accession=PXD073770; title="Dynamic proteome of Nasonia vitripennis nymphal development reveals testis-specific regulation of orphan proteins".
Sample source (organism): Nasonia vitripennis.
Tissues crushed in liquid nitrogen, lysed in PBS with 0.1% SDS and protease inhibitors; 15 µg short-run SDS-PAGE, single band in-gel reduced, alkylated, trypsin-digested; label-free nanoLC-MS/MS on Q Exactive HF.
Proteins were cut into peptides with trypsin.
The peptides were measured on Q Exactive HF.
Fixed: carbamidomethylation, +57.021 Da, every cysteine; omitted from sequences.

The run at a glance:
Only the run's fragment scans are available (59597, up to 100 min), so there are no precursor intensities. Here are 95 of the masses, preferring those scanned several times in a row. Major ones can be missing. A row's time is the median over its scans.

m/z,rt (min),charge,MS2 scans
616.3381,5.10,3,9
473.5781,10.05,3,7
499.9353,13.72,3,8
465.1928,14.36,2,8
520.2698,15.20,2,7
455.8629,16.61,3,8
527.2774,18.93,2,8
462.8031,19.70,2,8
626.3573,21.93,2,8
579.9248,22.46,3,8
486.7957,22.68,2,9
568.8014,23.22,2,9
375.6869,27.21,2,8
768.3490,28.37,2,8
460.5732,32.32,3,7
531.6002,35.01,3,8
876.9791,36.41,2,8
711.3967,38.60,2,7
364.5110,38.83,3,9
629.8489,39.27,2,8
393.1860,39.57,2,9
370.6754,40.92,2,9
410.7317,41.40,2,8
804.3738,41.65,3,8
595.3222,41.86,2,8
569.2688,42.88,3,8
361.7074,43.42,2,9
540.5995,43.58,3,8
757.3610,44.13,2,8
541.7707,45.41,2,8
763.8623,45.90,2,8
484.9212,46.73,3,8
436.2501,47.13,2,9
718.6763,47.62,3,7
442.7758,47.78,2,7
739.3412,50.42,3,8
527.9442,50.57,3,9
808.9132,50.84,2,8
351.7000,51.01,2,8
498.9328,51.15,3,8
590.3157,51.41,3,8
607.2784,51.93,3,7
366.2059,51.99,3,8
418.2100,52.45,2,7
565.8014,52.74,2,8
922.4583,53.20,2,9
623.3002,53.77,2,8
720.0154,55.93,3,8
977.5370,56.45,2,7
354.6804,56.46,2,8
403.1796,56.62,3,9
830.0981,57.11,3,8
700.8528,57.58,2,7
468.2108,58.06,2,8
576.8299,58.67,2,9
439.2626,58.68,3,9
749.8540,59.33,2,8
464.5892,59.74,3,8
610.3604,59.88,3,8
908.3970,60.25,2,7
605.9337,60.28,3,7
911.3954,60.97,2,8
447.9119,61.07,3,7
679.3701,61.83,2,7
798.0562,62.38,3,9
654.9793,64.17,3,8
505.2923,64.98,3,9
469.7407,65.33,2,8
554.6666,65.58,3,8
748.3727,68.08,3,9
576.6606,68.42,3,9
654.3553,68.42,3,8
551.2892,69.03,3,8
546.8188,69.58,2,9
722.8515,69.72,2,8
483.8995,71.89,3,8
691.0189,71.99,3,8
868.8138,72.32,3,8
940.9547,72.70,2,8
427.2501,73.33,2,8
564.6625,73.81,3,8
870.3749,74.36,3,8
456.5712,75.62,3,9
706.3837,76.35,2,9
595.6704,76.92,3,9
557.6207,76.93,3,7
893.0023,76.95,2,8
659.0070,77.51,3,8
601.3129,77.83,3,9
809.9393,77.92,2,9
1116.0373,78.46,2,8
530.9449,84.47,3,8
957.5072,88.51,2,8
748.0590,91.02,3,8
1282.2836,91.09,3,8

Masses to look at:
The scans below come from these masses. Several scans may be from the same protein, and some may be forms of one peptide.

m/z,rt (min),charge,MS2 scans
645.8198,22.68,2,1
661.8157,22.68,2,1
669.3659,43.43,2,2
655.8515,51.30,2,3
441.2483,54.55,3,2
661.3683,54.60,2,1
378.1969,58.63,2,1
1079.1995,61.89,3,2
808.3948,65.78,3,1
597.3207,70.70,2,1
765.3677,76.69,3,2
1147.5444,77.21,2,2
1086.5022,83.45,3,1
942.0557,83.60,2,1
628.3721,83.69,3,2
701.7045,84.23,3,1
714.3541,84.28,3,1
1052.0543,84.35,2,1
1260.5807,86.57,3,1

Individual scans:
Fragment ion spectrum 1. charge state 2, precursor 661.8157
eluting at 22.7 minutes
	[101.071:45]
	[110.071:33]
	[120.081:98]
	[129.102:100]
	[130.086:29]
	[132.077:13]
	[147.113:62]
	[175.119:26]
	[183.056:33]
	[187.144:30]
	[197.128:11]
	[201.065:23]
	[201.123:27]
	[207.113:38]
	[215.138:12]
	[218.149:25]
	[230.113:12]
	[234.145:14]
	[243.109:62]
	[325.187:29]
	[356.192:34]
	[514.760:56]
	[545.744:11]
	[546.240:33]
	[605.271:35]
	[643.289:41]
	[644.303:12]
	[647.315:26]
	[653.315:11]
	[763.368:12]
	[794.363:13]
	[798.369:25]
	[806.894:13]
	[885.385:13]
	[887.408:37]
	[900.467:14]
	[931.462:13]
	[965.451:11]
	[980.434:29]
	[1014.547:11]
Peak labels:
147.113: y1 +K
218.149: y2 +A
794.363: y6
980.434: y8 +AD
605.271: y10++ +TQ
215.138: b2 +LT
887.408: b8
129.102: y1-H2O
130.086: y1-NH3
201.123: y2-NH3
545.744: y9-H2O++
546.240: y9-NH3++
197.128: b2-H2O
325.187: b3-H2O
187.144: a2
101.071: imm Q
Top hit: LTQADKDDW(+31.99)AK (fairly confident)
From: Bifunctional purine biosynthesis protein ATIC (100116524, A0A7M7GCM5)

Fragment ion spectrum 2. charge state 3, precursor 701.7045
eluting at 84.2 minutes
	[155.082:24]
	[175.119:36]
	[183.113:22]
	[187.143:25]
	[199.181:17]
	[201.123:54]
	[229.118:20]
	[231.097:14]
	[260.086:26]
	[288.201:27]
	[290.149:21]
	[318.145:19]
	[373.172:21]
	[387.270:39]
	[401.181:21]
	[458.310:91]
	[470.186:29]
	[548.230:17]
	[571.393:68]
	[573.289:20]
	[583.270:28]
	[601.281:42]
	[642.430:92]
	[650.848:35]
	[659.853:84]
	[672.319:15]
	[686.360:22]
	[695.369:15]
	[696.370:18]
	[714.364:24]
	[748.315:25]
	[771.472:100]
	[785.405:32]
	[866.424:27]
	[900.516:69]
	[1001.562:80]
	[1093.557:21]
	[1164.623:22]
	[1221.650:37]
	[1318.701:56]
Peak labels:
175.119: y1 +R
288.201: y2 +L
387.270: y3 +V
458.310: y4 +A
571.393: y5 +L
642.430: y6 +A
771.472: y7 +E
900.516: y8 +E
1001.562: y9 +T
1164.623: y10 +Y
1221.650: y11 +G
1318.701: y12 +P
659.853: y12++
695.369: y13++ +A
229.118: b2 +EV
601.281: b6
714.364: b7 +I
785.405: b8 +A
650.848: y12-H2O++
686.360: y13-H2O++
470.186: b5-H2O
583.270: b6-H2O
201.123: a2
573.289: a6
155.082: int PG
231.097: int TE
260.086: int SDG
318.145: int PGY
373.172: int SDGI
Top hit: EVSDGIIAPGYTEEALAVLR (confident)
From: Bifunctional purine biosynthesis protein ATIC (100116524, A0A7M7GCM5)

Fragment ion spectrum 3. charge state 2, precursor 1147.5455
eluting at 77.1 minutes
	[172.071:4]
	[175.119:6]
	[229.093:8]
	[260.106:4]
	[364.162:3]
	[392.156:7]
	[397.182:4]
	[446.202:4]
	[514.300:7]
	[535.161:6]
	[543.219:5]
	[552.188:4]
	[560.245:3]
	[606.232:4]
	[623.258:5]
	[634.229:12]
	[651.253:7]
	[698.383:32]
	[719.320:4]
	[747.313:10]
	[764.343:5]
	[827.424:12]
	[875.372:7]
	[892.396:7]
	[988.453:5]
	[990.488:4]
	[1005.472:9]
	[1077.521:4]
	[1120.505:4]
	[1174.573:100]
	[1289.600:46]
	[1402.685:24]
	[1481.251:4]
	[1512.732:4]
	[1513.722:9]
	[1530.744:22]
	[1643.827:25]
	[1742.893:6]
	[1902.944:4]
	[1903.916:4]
Peak labels:
175.119: y1 +R
514.300: y4 +PIE
698.383: y6 +PS
827.424: y7 +E
990.488: y8 +Y
1077.521: y9 +S
1174.573: y10 +P
1289.600: y11 +D
1402.685: y12 +I
1530.744: y13 +Q
1643.827: y14 +L
1742.893: y15 +V
172.071: b2 +NG
229.093: b3 +G
392.156: b4 +Y
552.188: b5 +C
651.253: b6 +V
764.343: b7 +L
892.396: b8 +Q
1120.505: b10 +ID
1512.732: y13-H2O
1513.722: y13-NH3
535.161: b5-NH3
634.229: b6-NH3
747.313: b7-NH3
875.372: b8-NH3
988.453: b9-NH3
364.162: a4
623.258: a6
260.106: int CV
Top hit: NGGYCVLQIDPSYEPSPIER (confident)
From: Bifunctional purine biosynthesis protein ATIC (100116524, A0A7M7GCM5)

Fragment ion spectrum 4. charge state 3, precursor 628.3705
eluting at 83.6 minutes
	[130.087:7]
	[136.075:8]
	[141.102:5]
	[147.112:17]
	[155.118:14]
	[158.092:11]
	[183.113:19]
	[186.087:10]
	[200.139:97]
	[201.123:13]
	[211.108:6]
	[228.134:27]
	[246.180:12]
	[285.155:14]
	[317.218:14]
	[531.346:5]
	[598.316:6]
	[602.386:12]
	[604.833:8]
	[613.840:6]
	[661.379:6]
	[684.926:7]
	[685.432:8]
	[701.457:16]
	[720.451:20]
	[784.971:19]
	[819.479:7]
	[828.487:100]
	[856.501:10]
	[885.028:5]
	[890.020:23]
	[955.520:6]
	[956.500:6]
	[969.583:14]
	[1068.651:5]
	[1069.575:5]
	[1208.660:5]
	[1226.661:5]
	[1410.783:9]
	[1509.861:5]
Peak labels:
147.112: y1 +K
246.180: y2 +V
317.218: y3 +A
531.346: y5 +TI
602.386: y6 +A
701.457: y7 +V
684.926: y13++
720.451: y14++ +A
784.971: y15++ +E
828.487: y16++ +S
885.028: y17++ +L
228.134: b2 +NL
130.087: y1-NH3
211.108: b2-NH3
200.139: a2
183.113: int LS-H2O
201.123: int LS
685.432: y13++ iso1
Top hit: NLSEAGLRDLIVATIAVK (confident)
From: Bifunctional purine biosynthesis protein ATIC (100116524, A0A7M7GCM5)

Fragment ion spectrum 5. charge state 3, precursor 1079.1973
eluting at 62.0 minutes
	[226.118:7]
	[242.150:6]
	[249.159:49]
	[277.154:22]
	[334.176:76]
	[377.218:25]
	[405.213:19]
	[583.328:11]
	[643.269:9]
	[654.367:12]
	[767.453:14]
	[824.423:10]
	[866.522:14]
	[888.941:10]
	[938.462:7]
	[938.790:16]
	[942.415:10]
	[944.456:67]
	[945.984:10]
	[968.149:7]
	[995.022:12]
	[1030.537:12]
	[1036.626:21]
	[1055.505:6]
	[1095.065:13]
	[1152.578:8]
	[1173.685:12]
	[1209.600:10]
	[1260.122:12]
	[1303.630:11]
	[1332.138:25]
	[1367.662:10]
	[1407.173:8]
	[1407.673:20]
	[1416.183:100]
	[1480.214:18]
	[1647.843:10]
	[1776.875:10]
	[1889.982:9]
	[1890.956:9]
Peak labels:
583.328: y5
654.367: y6 +A
767.453: y7 +L
866.522: y8 +V
1036.626: y10 +GI
1173.685: y11 +H
1647.843: y15
824.423: y15++
1776.875: y16 +E
888.941: y16++
1889.982: y17 +I
995.022: y18++ +V
1030.537: y19++ +A
1095.065: y20++ +E
1152.578: y21++ +D
1209.600: y22++ +N
1260.122: y23++ +T
1303.630: y24++ +S
1332.138: y25++ +G
1367.662: y26++ +A
1416.183: y27++ +P
1480.214: y29++ +GA
277.154: b2 +YI
334.176: b3 +G
405.213: b4 +A
1407.173: y27-H2O++
1407.673: y27-NH3++
249.159: a2
377.218: a4
226.118: int GAP
242.150: int IGA
Top hit: YIGAPAGSTNDEAVIEACNEHGIVLAHTGIR (confident)
From: Bifunctional purine biosynthesis protein ATIC (100116524, A0A7M7GCM5)

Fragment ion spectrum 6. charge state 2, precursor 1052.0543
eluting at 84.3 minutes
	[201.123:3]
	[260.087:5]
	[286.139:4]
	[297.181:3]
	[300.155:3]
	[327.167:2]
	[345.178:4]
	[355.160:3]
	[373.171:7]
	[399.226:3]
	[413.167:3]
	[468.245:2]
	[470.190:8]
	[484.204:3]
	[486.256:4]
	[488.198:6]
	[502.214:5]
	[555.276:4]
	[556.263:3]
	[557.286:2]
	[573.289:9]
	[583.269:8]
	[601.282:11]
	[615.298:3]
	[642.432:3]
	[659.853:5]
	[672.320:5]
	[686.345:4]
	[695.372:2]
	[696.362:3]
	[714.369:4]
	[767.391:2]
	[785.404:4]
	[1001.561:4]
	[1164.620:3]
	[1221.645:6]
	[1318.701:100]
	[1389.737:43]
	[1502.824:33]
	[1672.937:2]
Same neutral mass as scan 2, in a different charge state and at about the same time. The peaks in common include scan 2's b8, y6, y9, y10, y11, y12, y12++ and y13++.
Peak labels:
642.432: y6
1001.561: y9 +TEE
1164.620: y10 +Y
1221.645: y11 +G
1318.701: y12 +P
659.853: y12++
1389.737: y13 +A
695.372: y13++
1502.824: y14 +I
1672.937: y16 +GI
488.198: b5
601.282: b6 +I
714.369: b7 +I
785.404: b8 +A
413.167: b4-H2O
470.190: b5-H2O
583.269: b6-H2O
696.362: b7-H2O
767.391: b8-H2O
201.123: a2
573.289: a6
260.087: int SDG
286.139: int DGI
373.171: int SDGI
399.226: int DGII
Top hit: EVSDGIIAPGYTEEALAVLR (fairly confident)
From: Bifunctional purine biosynthesis protein ATIC (100116524, A0A7M7GCM5)

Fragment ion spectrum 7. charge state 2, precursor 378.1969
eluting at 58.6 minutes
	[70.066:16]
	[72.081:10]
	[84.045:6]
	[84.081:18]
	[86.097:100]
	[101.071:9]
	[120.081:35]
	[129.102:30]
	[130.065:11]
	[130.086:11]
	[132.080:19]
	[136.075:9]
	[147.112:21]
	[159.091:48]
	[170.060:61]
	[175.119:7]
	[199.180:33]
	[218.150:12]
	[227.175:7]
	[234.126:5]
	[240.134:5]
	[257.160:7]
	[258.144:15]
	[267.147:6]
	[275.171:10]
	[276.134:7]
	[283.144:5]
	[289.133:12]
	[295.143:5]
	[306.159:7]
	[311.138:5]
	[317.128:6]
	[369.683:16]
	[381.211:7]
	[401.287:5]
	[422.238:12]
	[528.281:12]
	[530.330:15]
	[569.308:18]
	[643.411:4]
Peak labels: no ion series assigned
Top hit: unidentified

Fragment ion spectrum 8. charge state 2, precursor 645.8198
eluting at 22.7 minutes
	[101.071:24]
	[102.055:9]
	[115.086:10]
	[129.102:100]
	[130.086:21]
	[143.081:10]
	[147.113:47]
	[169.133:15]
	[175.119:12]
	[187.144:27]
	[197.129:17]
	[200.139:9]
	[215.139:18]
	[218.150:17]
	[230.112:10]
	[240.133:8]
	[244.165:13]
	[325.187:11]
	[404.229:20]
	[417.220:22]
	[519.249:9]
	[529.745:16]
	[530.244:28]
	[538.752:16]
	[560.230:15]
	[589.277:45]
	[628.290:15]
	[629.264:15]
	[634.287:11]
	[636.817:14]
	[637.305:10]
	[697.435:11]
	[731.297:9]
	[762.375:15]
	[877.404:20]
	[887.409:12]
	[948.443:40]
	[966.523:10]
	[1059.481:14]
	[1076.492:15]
Compared with scan 1, the neutral mass is about 31.99 Da lighter. Shared peaks include that scan's b2, b8, y1 and y2. Shifted by that mass, divided by the ion's charge: that scan's y6 to 762.375, y8 to 948.443, y10++ to 589.277.
Peak labels:
147.113: y1 +K
218.150: y2 +A
404.229: y3 +W
634.287: y5 +DD
762.375: y6 +K
877.404: y7 +D
948.443: y8 +A
1076.492: y9 +Q
538.752: y9++
589.277: y10++ +T
215.139: b2 +LT
887.409: b8
129.102: y1-H2O
130.086: y1-NH3
200.139: y2-H2O
1059.481: y9-NH3
529.745: y9-H2O++
530.244: y9-NH3++
197.129: b2-H2O
325.187: b3-H2O
187.144: a2
636.817: precursor-H2O++
637.305: precursor-NH3++
230.112: int TQ
101.071: imm Q
Top hit: LTQADKDDWAK (confident)
From: Bifunctional purine biosynthesis protein ATIC (100116524, A0A7M7GCM5)

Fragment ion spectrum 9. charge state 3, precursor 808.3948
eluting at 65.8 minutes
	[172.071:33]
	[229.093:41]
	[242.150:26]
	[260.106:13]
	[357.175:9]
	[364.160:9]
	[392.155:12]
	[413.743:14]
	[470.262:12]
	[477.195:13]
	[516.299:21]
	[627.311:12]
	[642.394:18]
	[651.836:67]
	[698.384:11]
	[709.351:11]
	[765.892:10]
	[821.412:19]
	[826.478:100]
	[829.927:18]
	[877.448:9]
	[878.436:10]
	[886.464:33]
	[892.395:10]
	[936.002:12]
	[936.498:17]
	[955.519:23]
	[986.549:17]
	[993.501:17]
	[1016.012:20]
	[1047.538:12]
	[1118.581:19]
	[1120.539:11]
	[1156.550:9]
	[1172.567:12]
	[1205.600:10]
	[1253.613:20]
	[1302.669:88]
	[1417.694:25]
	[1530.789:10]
Peak labels:
642.394: y5
826.478: y7 +PS
413.743: y7++
955.519: y8 +E
1118.581: y9 +Y
1302.669: y11 +PS
651.836: y11++
1417.694: y12 +D
709.351: y12++
1530.789: y13 +I
765.892: y13++
829.927: y14++ +Q
886.464: y15++ +L
936.002: y16++ +V
1016.012: y17++ +C
172.071: b2 +NG
229.093: b3 +G
392.155: b4 +Y
892.395: b8
821.412: y14-NH3++
364.160: a4
242.150: int LQ
260.106: int CV
357.175: int QID
470.262: int LQID
477.195: int PSYE
936.498: y16++ iso1
Top hit: NGGYCVLQIDPSYEPSPIERK isolated at M+1 (confident)
From: Bifunctional purine biosynthesis protein ATIC (100116524, A0A7M7GCM5)

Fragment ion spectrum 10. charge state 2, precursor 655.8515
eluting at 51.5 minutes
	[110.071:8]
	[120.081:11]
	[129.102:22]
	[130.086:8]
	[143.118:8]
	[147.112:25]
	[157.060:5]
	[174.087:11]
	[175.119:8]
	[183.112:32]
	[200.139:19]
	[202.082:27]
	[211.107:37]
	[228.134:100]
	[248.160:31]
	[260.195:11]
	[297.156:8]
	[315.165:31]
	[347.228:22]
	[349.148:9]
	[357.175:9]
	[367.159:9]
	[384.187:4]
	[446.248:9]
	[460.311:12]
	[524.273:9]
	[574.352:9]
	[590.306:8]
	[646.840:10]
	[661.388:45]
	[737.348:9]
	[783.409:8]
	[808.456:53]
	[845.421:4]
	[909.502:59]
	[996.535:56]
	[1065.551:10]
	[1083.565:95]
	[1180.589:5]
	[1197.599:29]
Peak labels:
147.112: y1 +K
248.160: y2 +T
347.228: y3 +V
460.311: y4 +I
574.352: y5 +N
661.388: y6 +S
808.456: y7 +F
909.502: y8 +T
996.535: y9 +S
1083.565: y10 +S
1197.599: y11 +N
228.134: b2 +IN
315.165: b3 +S
737.348: b7
129.102: y1-H2O
130.086: y1-NH3
446.248: y8-H2O++
1065.551: y10-H2O
1180.589: y11-NH3
590.306: y11-H2O++
211.107: b2-NH3
297.156: b3-H2O
384.187: b4-H2O
200.139: a2
646.840: precursor-H2O++
174.087: int NS-CO
202.082: int NS
349.148: int FSN
120.081: imm F
Top hit: INSSTFSNIVTK (confident)
From: Bifunctional purine biosynthesis protein ATIC (100116524, A0A7M7GCM5)

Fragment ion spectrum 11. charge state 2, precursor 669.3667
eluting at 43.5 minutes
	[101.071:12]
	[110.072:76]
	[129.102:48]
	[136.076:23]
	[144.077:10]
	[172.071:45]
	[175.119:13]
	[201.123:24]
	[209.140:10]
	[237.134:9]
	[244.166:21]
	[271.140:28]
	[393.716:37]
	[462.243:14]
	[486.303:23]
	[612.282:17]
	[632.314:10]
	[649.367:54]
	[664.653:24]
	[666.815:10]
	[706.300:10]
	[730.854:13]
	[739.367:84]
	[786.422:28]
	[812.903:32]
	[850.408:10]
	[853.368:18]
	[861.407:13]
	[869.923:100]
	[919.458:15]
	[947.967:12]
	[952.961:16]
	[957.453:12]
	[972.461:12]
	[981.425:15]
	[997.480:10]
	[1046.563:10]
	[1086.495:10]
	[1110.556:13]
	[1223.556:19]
Peak labels:
175.119: y1 +R
850.408: y7
997.480: y8 +F
1110.556: y9 +L
1046.563: y9-CH4SO
101.071: imm Q
Top hit: KVLFGLTM(+15.99)EQR (fairly confident)
From: Bifunctional purine biosynthesis protein ATIC (100116524, A0A7M7GCM5)

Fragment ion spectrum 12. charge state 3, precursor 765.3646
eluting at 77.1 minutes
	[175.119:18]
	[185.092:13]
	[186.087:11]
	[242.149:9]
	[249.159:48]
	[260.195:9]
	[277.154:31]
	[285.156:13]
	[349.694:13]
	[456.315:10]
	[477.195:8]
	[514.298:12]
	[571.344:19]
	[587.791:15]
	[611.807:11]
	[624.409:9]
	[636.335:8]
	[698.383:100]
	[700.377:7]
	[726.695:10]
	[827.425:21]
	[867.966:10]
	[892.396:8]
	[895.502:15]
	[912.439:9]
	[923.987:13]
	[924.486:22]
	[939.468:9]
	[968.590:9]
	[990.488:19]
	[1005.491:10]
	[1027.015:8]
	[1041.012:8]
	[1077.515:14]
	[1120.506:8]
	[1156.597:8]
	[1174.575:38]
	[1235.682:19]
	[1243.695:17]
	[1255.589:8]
The same neutral mass as scan 3, in a different charge state and at about the same time. Shared peaks include that scan's b10, y1, y4, y6, y7, y8, y9 and y10.
Peak labels:
175.119: y1 +R
514.298: y4 +PIE
698.383: y6 +PS
349.694: y6++
827.425: y7 +E
990.488: y8 +Y
1077.515: y9 +S
1174.575: y10 +P
587.791: y10++
892.396: b8
1005.491: b9 +I
1120.506: b10 +D
185.092: int PS
242.149: int LQ
477.195: int PSYE
Top hit: NGGYCVLQIDPSYEPSPIER (fairly confident)
From: Bifunctional purine biosynthesis protein ATIC (100116524, A0A7M7GCM5)

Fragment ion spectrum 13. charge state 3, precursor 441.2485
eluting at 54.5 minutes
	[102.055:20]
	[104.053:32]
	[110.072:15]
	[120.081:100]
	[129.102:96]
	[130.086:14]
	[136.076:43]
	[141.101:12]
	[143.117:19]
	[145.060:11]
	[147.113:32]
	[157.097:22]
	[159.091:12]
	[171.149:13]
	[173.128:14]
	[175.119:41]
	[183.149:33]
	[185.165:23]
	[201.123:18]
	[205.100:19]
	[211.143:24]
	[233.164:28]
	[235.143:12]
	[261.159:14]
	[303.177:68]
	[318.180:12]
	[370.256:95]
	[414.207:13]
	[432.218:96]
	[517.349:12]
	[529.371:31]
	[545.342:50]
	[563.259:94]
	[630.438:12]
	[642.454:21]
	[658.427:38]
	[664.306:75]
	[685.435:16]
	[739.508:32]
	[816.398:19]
Peak labels:
175.119: y1 +R
303.177: y2 +Q
432.218: y3 +E
563.259: y4 +M
664.306: y5 +T
545.342: b5
658.427: b6 +L
414.207: y3-H2O
816.398: y7-H2O
211.143: b2-NH3
517.349: a5
233.164: int LF-CO
261.159: int LF
318.180: int LFG
102.055: imm E
104.053: imm M
120.081: imm F
Top hit: KVLFGLTMEQR (confident)
From: Bifunctional purine biosynthesis protein ATIC (100116524, A0A7M7GCM5)

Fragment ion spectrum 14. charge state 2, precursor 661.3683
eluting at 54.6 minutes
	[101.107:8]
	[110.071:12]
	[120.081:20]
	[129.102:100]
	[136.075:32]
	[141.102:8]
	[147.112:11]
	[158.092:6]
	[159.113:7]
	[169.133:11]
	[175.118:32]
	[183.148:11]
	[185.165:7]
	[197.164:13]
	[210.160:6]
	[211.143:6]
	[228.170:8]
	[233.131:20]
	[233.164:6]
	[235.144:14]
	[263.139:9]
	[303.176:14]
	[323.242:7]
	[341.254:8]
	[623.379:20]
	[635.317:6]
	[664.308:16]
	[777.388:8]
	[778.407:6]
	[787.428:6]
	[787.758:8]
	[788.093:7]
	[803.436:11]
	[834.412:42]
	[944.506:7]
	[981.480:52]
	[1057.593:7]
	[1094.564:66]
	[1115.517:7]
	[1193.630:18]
The same neutral mass as scan 13, in a different charge state and at about the same time. The peaks in common include that scan's y1, y2 and y5.
Peak labels:
175.118: y1 +R
303.176: y2 +Q
664.308: y5 +TME
777.388: y6 +L
834.412: y7 +G
981.480: y8 +F
1094.564: y9 +L
1193.630: y10 +V
228.170: b2 +KV
341.254: b3 +L
158.092: y1-NH3
210.160: b2-H2O
211.143: b2-NH3
323.242: b3-H2O
101.107: a1
120.081: imm F
Top hit: KVLFGLTMEQR (confident)
From: Bifunctional purine biosynthesis protein ATIC (100116524, A0A7M7GCM5)

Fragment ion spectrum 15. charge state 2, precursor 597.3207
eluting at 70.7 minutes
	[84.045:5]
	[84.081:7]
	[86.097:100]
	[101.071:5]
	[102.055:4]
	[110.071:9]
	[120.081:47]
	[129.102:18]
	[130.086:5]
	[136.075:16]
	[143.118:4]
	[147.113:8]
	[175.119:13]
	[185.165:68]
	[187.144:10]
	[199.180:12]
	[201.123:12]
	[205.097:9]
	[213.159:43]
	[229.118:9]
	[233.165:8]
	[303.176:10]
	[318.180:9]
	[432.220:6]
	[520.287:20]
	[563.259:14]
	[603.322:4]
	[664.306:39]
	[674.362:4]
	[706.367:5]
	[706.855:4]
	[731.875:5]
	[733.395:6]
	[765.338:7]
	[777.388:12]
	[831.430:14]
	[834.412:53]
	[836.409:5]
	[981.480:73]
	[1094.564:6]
Compared with scan 14, this peptide measures about 128.10 Da lighter. The peaks in common include that scan's y1, y2, y5, y6, y7, y8 and y9. Moved by the same mass: that scan's b3 to 213.159 (b2 here).
Peak labels:
175.119: y1 +R
303.176: y2 +Q
432.220: y3 +E
563.259: y4 +M
664.306: y5 +T
777.388: y6 +L
834.412: y7 +G
981.480: y8 +F
1094.564: y9 +L
213.159: b2 +VL
185.165: a2
205.097: int FG
318.180: int LFG
84.045: imm E-H2O
86.097: imm L/I
101.071: imm Q
102.055: imm E
120.081: imm F
Top hit: VLFGLTMEQR (confident)
From: Bifunctional purine biosynthesis protein ATIC (100116524, A0A7M7GCM5)

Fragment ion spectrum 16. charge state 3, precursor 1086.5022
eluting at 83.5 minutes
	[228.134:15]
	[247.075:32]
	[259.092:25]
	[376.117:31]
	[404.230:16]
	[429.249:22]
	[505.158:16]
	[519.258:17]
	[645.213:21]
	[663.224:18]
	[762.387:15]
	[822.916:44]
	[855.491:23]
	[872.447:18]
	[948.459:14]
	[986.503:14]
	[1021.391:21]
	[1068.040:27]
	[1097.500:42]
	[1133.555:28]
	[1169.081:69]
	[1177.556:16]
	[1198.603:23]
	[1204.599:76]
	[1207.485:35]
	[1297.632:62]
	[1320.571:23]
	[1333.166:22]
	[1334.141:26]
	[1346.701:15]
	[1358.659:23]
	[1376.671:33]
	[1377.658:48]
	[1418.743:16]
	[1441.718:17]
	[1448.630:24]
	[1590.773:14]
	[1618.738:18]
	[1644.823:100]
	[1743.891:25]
Peak labels:
404.230: y3 +WAK
519.258: y4 +D
762.387: y6 +KD
948.459: y8 +AD
1177.556: y10 +TQ
1418.743: y12 +KL
1644.823: y14 +PE
822.916: y14++
1743.891: y15 +V
872.447: y15++
986.503: y17++ +EV
1068.040: y18++ +Y
1133.555: y19++ +M
1169.081: y20++ +A
1204.599: y21++ +A
1297.632: y22++ +W
1333.166: y23++ +A
1376.671: y24++ +S
247.075: b2 +DM
376.117: b3 +E
505.158: b4 +E
663.224: b6 +SA
645.213: b6-H2O
259.092: int EE
Top hit: DMEESAWAAMYEVVPEKLTQADKDDWAK isolated at M+1 (confident)
From: Bifunctional purine biosynthesis protein ATIC (100116524, A0A7M7GCM5)

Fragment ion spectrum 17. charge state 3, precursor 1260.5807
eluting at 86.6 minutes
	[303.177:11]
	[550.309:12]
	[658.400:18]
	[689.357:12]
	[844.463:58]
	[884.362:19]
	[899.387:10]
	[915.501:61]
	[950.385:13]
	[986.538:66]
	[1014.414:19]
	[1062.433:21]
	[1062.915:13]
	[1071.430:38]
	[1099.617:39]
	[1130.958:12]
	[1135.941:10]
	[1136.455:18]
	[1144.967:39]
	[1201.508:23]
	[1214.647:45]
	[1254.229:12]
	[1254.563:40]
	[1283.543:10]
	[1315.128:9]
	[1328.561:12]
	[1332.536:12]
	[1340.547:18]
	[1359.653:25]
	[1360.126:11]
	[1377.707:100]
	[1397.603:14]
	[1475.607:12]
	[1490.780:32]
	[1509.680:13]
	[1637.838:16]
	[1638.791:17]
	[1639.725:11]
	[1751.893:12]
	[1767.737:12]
Peak labels: no ion series assigned
Top hit: no reliable match

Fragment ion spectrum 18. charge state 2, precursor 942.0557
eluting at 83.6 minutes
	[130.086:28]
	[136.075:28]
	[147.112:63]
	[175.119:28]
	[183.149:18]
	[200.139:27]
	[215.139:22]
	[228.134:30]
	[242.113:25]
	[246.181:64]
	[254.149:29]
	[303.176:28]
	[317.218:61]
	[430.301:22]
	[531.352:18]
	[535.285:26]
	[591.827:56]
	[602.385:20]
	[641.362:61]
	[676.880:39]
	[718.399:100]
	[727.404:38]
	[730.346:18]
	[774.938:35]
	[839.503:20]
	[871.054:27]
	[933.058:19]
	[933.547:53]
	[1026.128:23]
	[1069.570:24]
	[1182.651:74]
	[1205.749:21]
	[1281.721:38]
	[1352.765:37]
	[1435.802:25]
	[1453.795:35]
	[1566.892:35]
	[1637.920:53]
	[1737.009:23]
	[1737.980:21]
Same neutral mass as scan 4, at another charge and at about the same time. The peaks in common include that scan's b2, y1, y2, y3, y5 and y6.
Peak labels:
147.112: y1 +K
246.181: y2 +V
317.218: y3 +A
430.301: y4 +I
531.352: y5 +T
602.385: y6 +A
228.134: b2 +NL
1069.570: b10
535.285: b10++
1182.651: b11 +I
591.827: b11++
1281.721: b12 +V
641.362: b12++
1352.765: b13 +A
676.880: b13++
1453.795: b14 +T
727.404: b14++
1566.892: b15 +I
1637.920: b16 +A
1737.009: b17 +V
130.086: y1-NH3
1435.802: b14-H2O
718.399: b14-H2O++
774.938: b15-H2O++
200.139: a2
933.058: precursor-H2O++
933.547: precursor-NH3++
215.139: int TI
Top hit: NLSEAGLRDLIVATIAVK (confident)
From: Bifunctional purine biosynthesis protein ATIC (100116524, A0A7M7GCM5)

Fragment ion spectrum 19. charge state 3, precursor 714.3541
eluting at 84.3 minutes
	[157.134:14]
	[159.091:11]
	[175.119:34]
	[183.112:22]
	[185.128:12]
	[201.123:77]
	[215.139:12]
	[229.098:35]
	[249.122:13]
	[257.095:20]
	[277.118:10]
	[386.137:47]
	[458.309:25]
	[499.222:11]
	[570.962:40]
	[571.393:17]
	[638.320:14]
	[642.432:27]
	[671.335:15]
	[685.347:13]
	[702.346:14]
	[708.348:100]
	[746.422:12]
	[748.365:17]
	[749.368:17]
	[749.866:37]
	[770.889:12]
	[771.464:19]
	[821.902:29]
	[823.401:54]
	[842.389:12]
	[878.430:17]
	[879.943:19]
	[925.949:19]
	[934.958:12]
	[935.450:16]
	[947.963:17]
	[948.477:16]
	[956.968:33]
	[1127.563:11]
Peak labels:
175.119: y1 +R
458.309: y4 +AVL
571.393: y5 +L
642.432: y6 +A
771.464: y7 +E
770.889: y14++
956.968: y18++
638.320: y18+++
671.335: y19+++ +V
947.963: y18-H2O++
201.123: a2
708.348: precursor-H2O+++
Top hit: EVSDGIIAPGYTEEALAVLR + a calcium ion in place of two protons (+37.947 Da) (site open) (tentative)
From: Bifunctional purine biosynthesis protein ATIC (100116524, A0A7M7GCM5), if the peptide is right

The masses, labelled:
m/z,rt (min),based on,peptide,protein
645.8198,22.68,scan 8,LTQADKDDWAK,Bifunctional purine biosynthesis protein ATIC (A0A7M7GCM5)
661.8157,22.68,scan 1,LTQADKDDW(+31.99)AK,Bifunctional purine biosynthesis protein ATIC (A0A7M7GCM5)
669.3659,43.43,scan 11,KVLFGLTM(+15.99)EQR,Bifunctional purine biosynthesis protein ATIC (A0A7M7GCM5)
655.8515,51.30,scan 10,INSSTFSNIVTK,Bifunctional purine biosynthesis protein ATIC (A0A7M7GCM5)
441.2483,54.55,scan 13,KVLFGLTMEQR,Bifunctional purine biosynthesis protein ATIC (A0A7M7GCM5)
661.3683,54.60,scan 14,KVLFGLTMEQR,Bifunctional purine biosynthesis protein ATIC (A0A7M7GCM5)
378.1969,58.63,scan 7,unknown,-
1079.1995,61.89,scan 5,YIGAPAGSTNDEAVIEACNEHGIVLAHTGIR,Bifunctional purine biosynthesis protein ATIC (A0A7M7GCM5)
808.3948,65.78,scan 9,NGGYCVLQIDPSYEPSPIERK isolated at M+1,Bifunctional purine biosynthesis protein ATIC (A0A7M7GCM5)
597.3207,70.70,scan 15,VLFGLTMEQR,Bifunctional purine biosynthesis protein ATIC (A0A7M7GCM5)
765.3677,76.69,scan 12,NGGYCVLQIDPSYEPSPIER,Bifunctional purine biosynthesis protein ATIC (A0A7M7GCM5)
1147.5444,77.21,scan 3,NGGYCVLQIDPSYEPSPIER,Bifunctional purine biosynthesis protein ATIC (A0A7M7GCM5)
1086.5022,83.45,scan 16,DMEESAWAAMYEVVPEKLTQADKDDWAK isolated at M+1,Bifunctional purine biosynthesis protein ATIC (A0A7M7GCM5)
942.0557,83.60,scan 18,NLSEAGLRDLIVATIAVK,Bifunctional purine biosynthesis protein ATIC (A0A7M7GCM5)
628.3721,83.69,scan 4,NLSEAGLRDLIVATIAVK,Bifunctional purine biosynthesis protein ATIC (A0A7M7GCM5)
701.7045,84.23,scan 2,EVSDGIIAPGYTEEALAVLR,Bifunctional purine biosynthesis protein ATIC (A0A7M7GCM5)
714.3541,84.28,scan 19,EVSDGIIAPGYTEEALAVLR with a calcium ion in place of two protons (+37.947 Da); the site is not settled (only a guess),"Bifunctional purine biosynthesis protein ATIC (A0A7M7GCM5), if the peptide is right"
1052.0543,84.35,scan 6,EVSDGIIAPGYTEEALAVLR,Bifunctional purine biosynthesis protein ATIC (A0A7M7GCM5)
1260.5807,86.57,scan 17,unknown,-

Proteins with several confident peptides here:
- Scans 1, 2, 3, 4, 5, 6, 8, 9, 10, 11, 12, 13, 14, 15, 16 and 18: 10 peptides of Bifunctional purine biosynthesis protein ATIC (100116524, A0A7M7GCM5). These scans cover residues 336-355, 359-389, 395-406, 409-426, 502-529 and 558-588 of its 592 residues. Scan 19 may belong here too.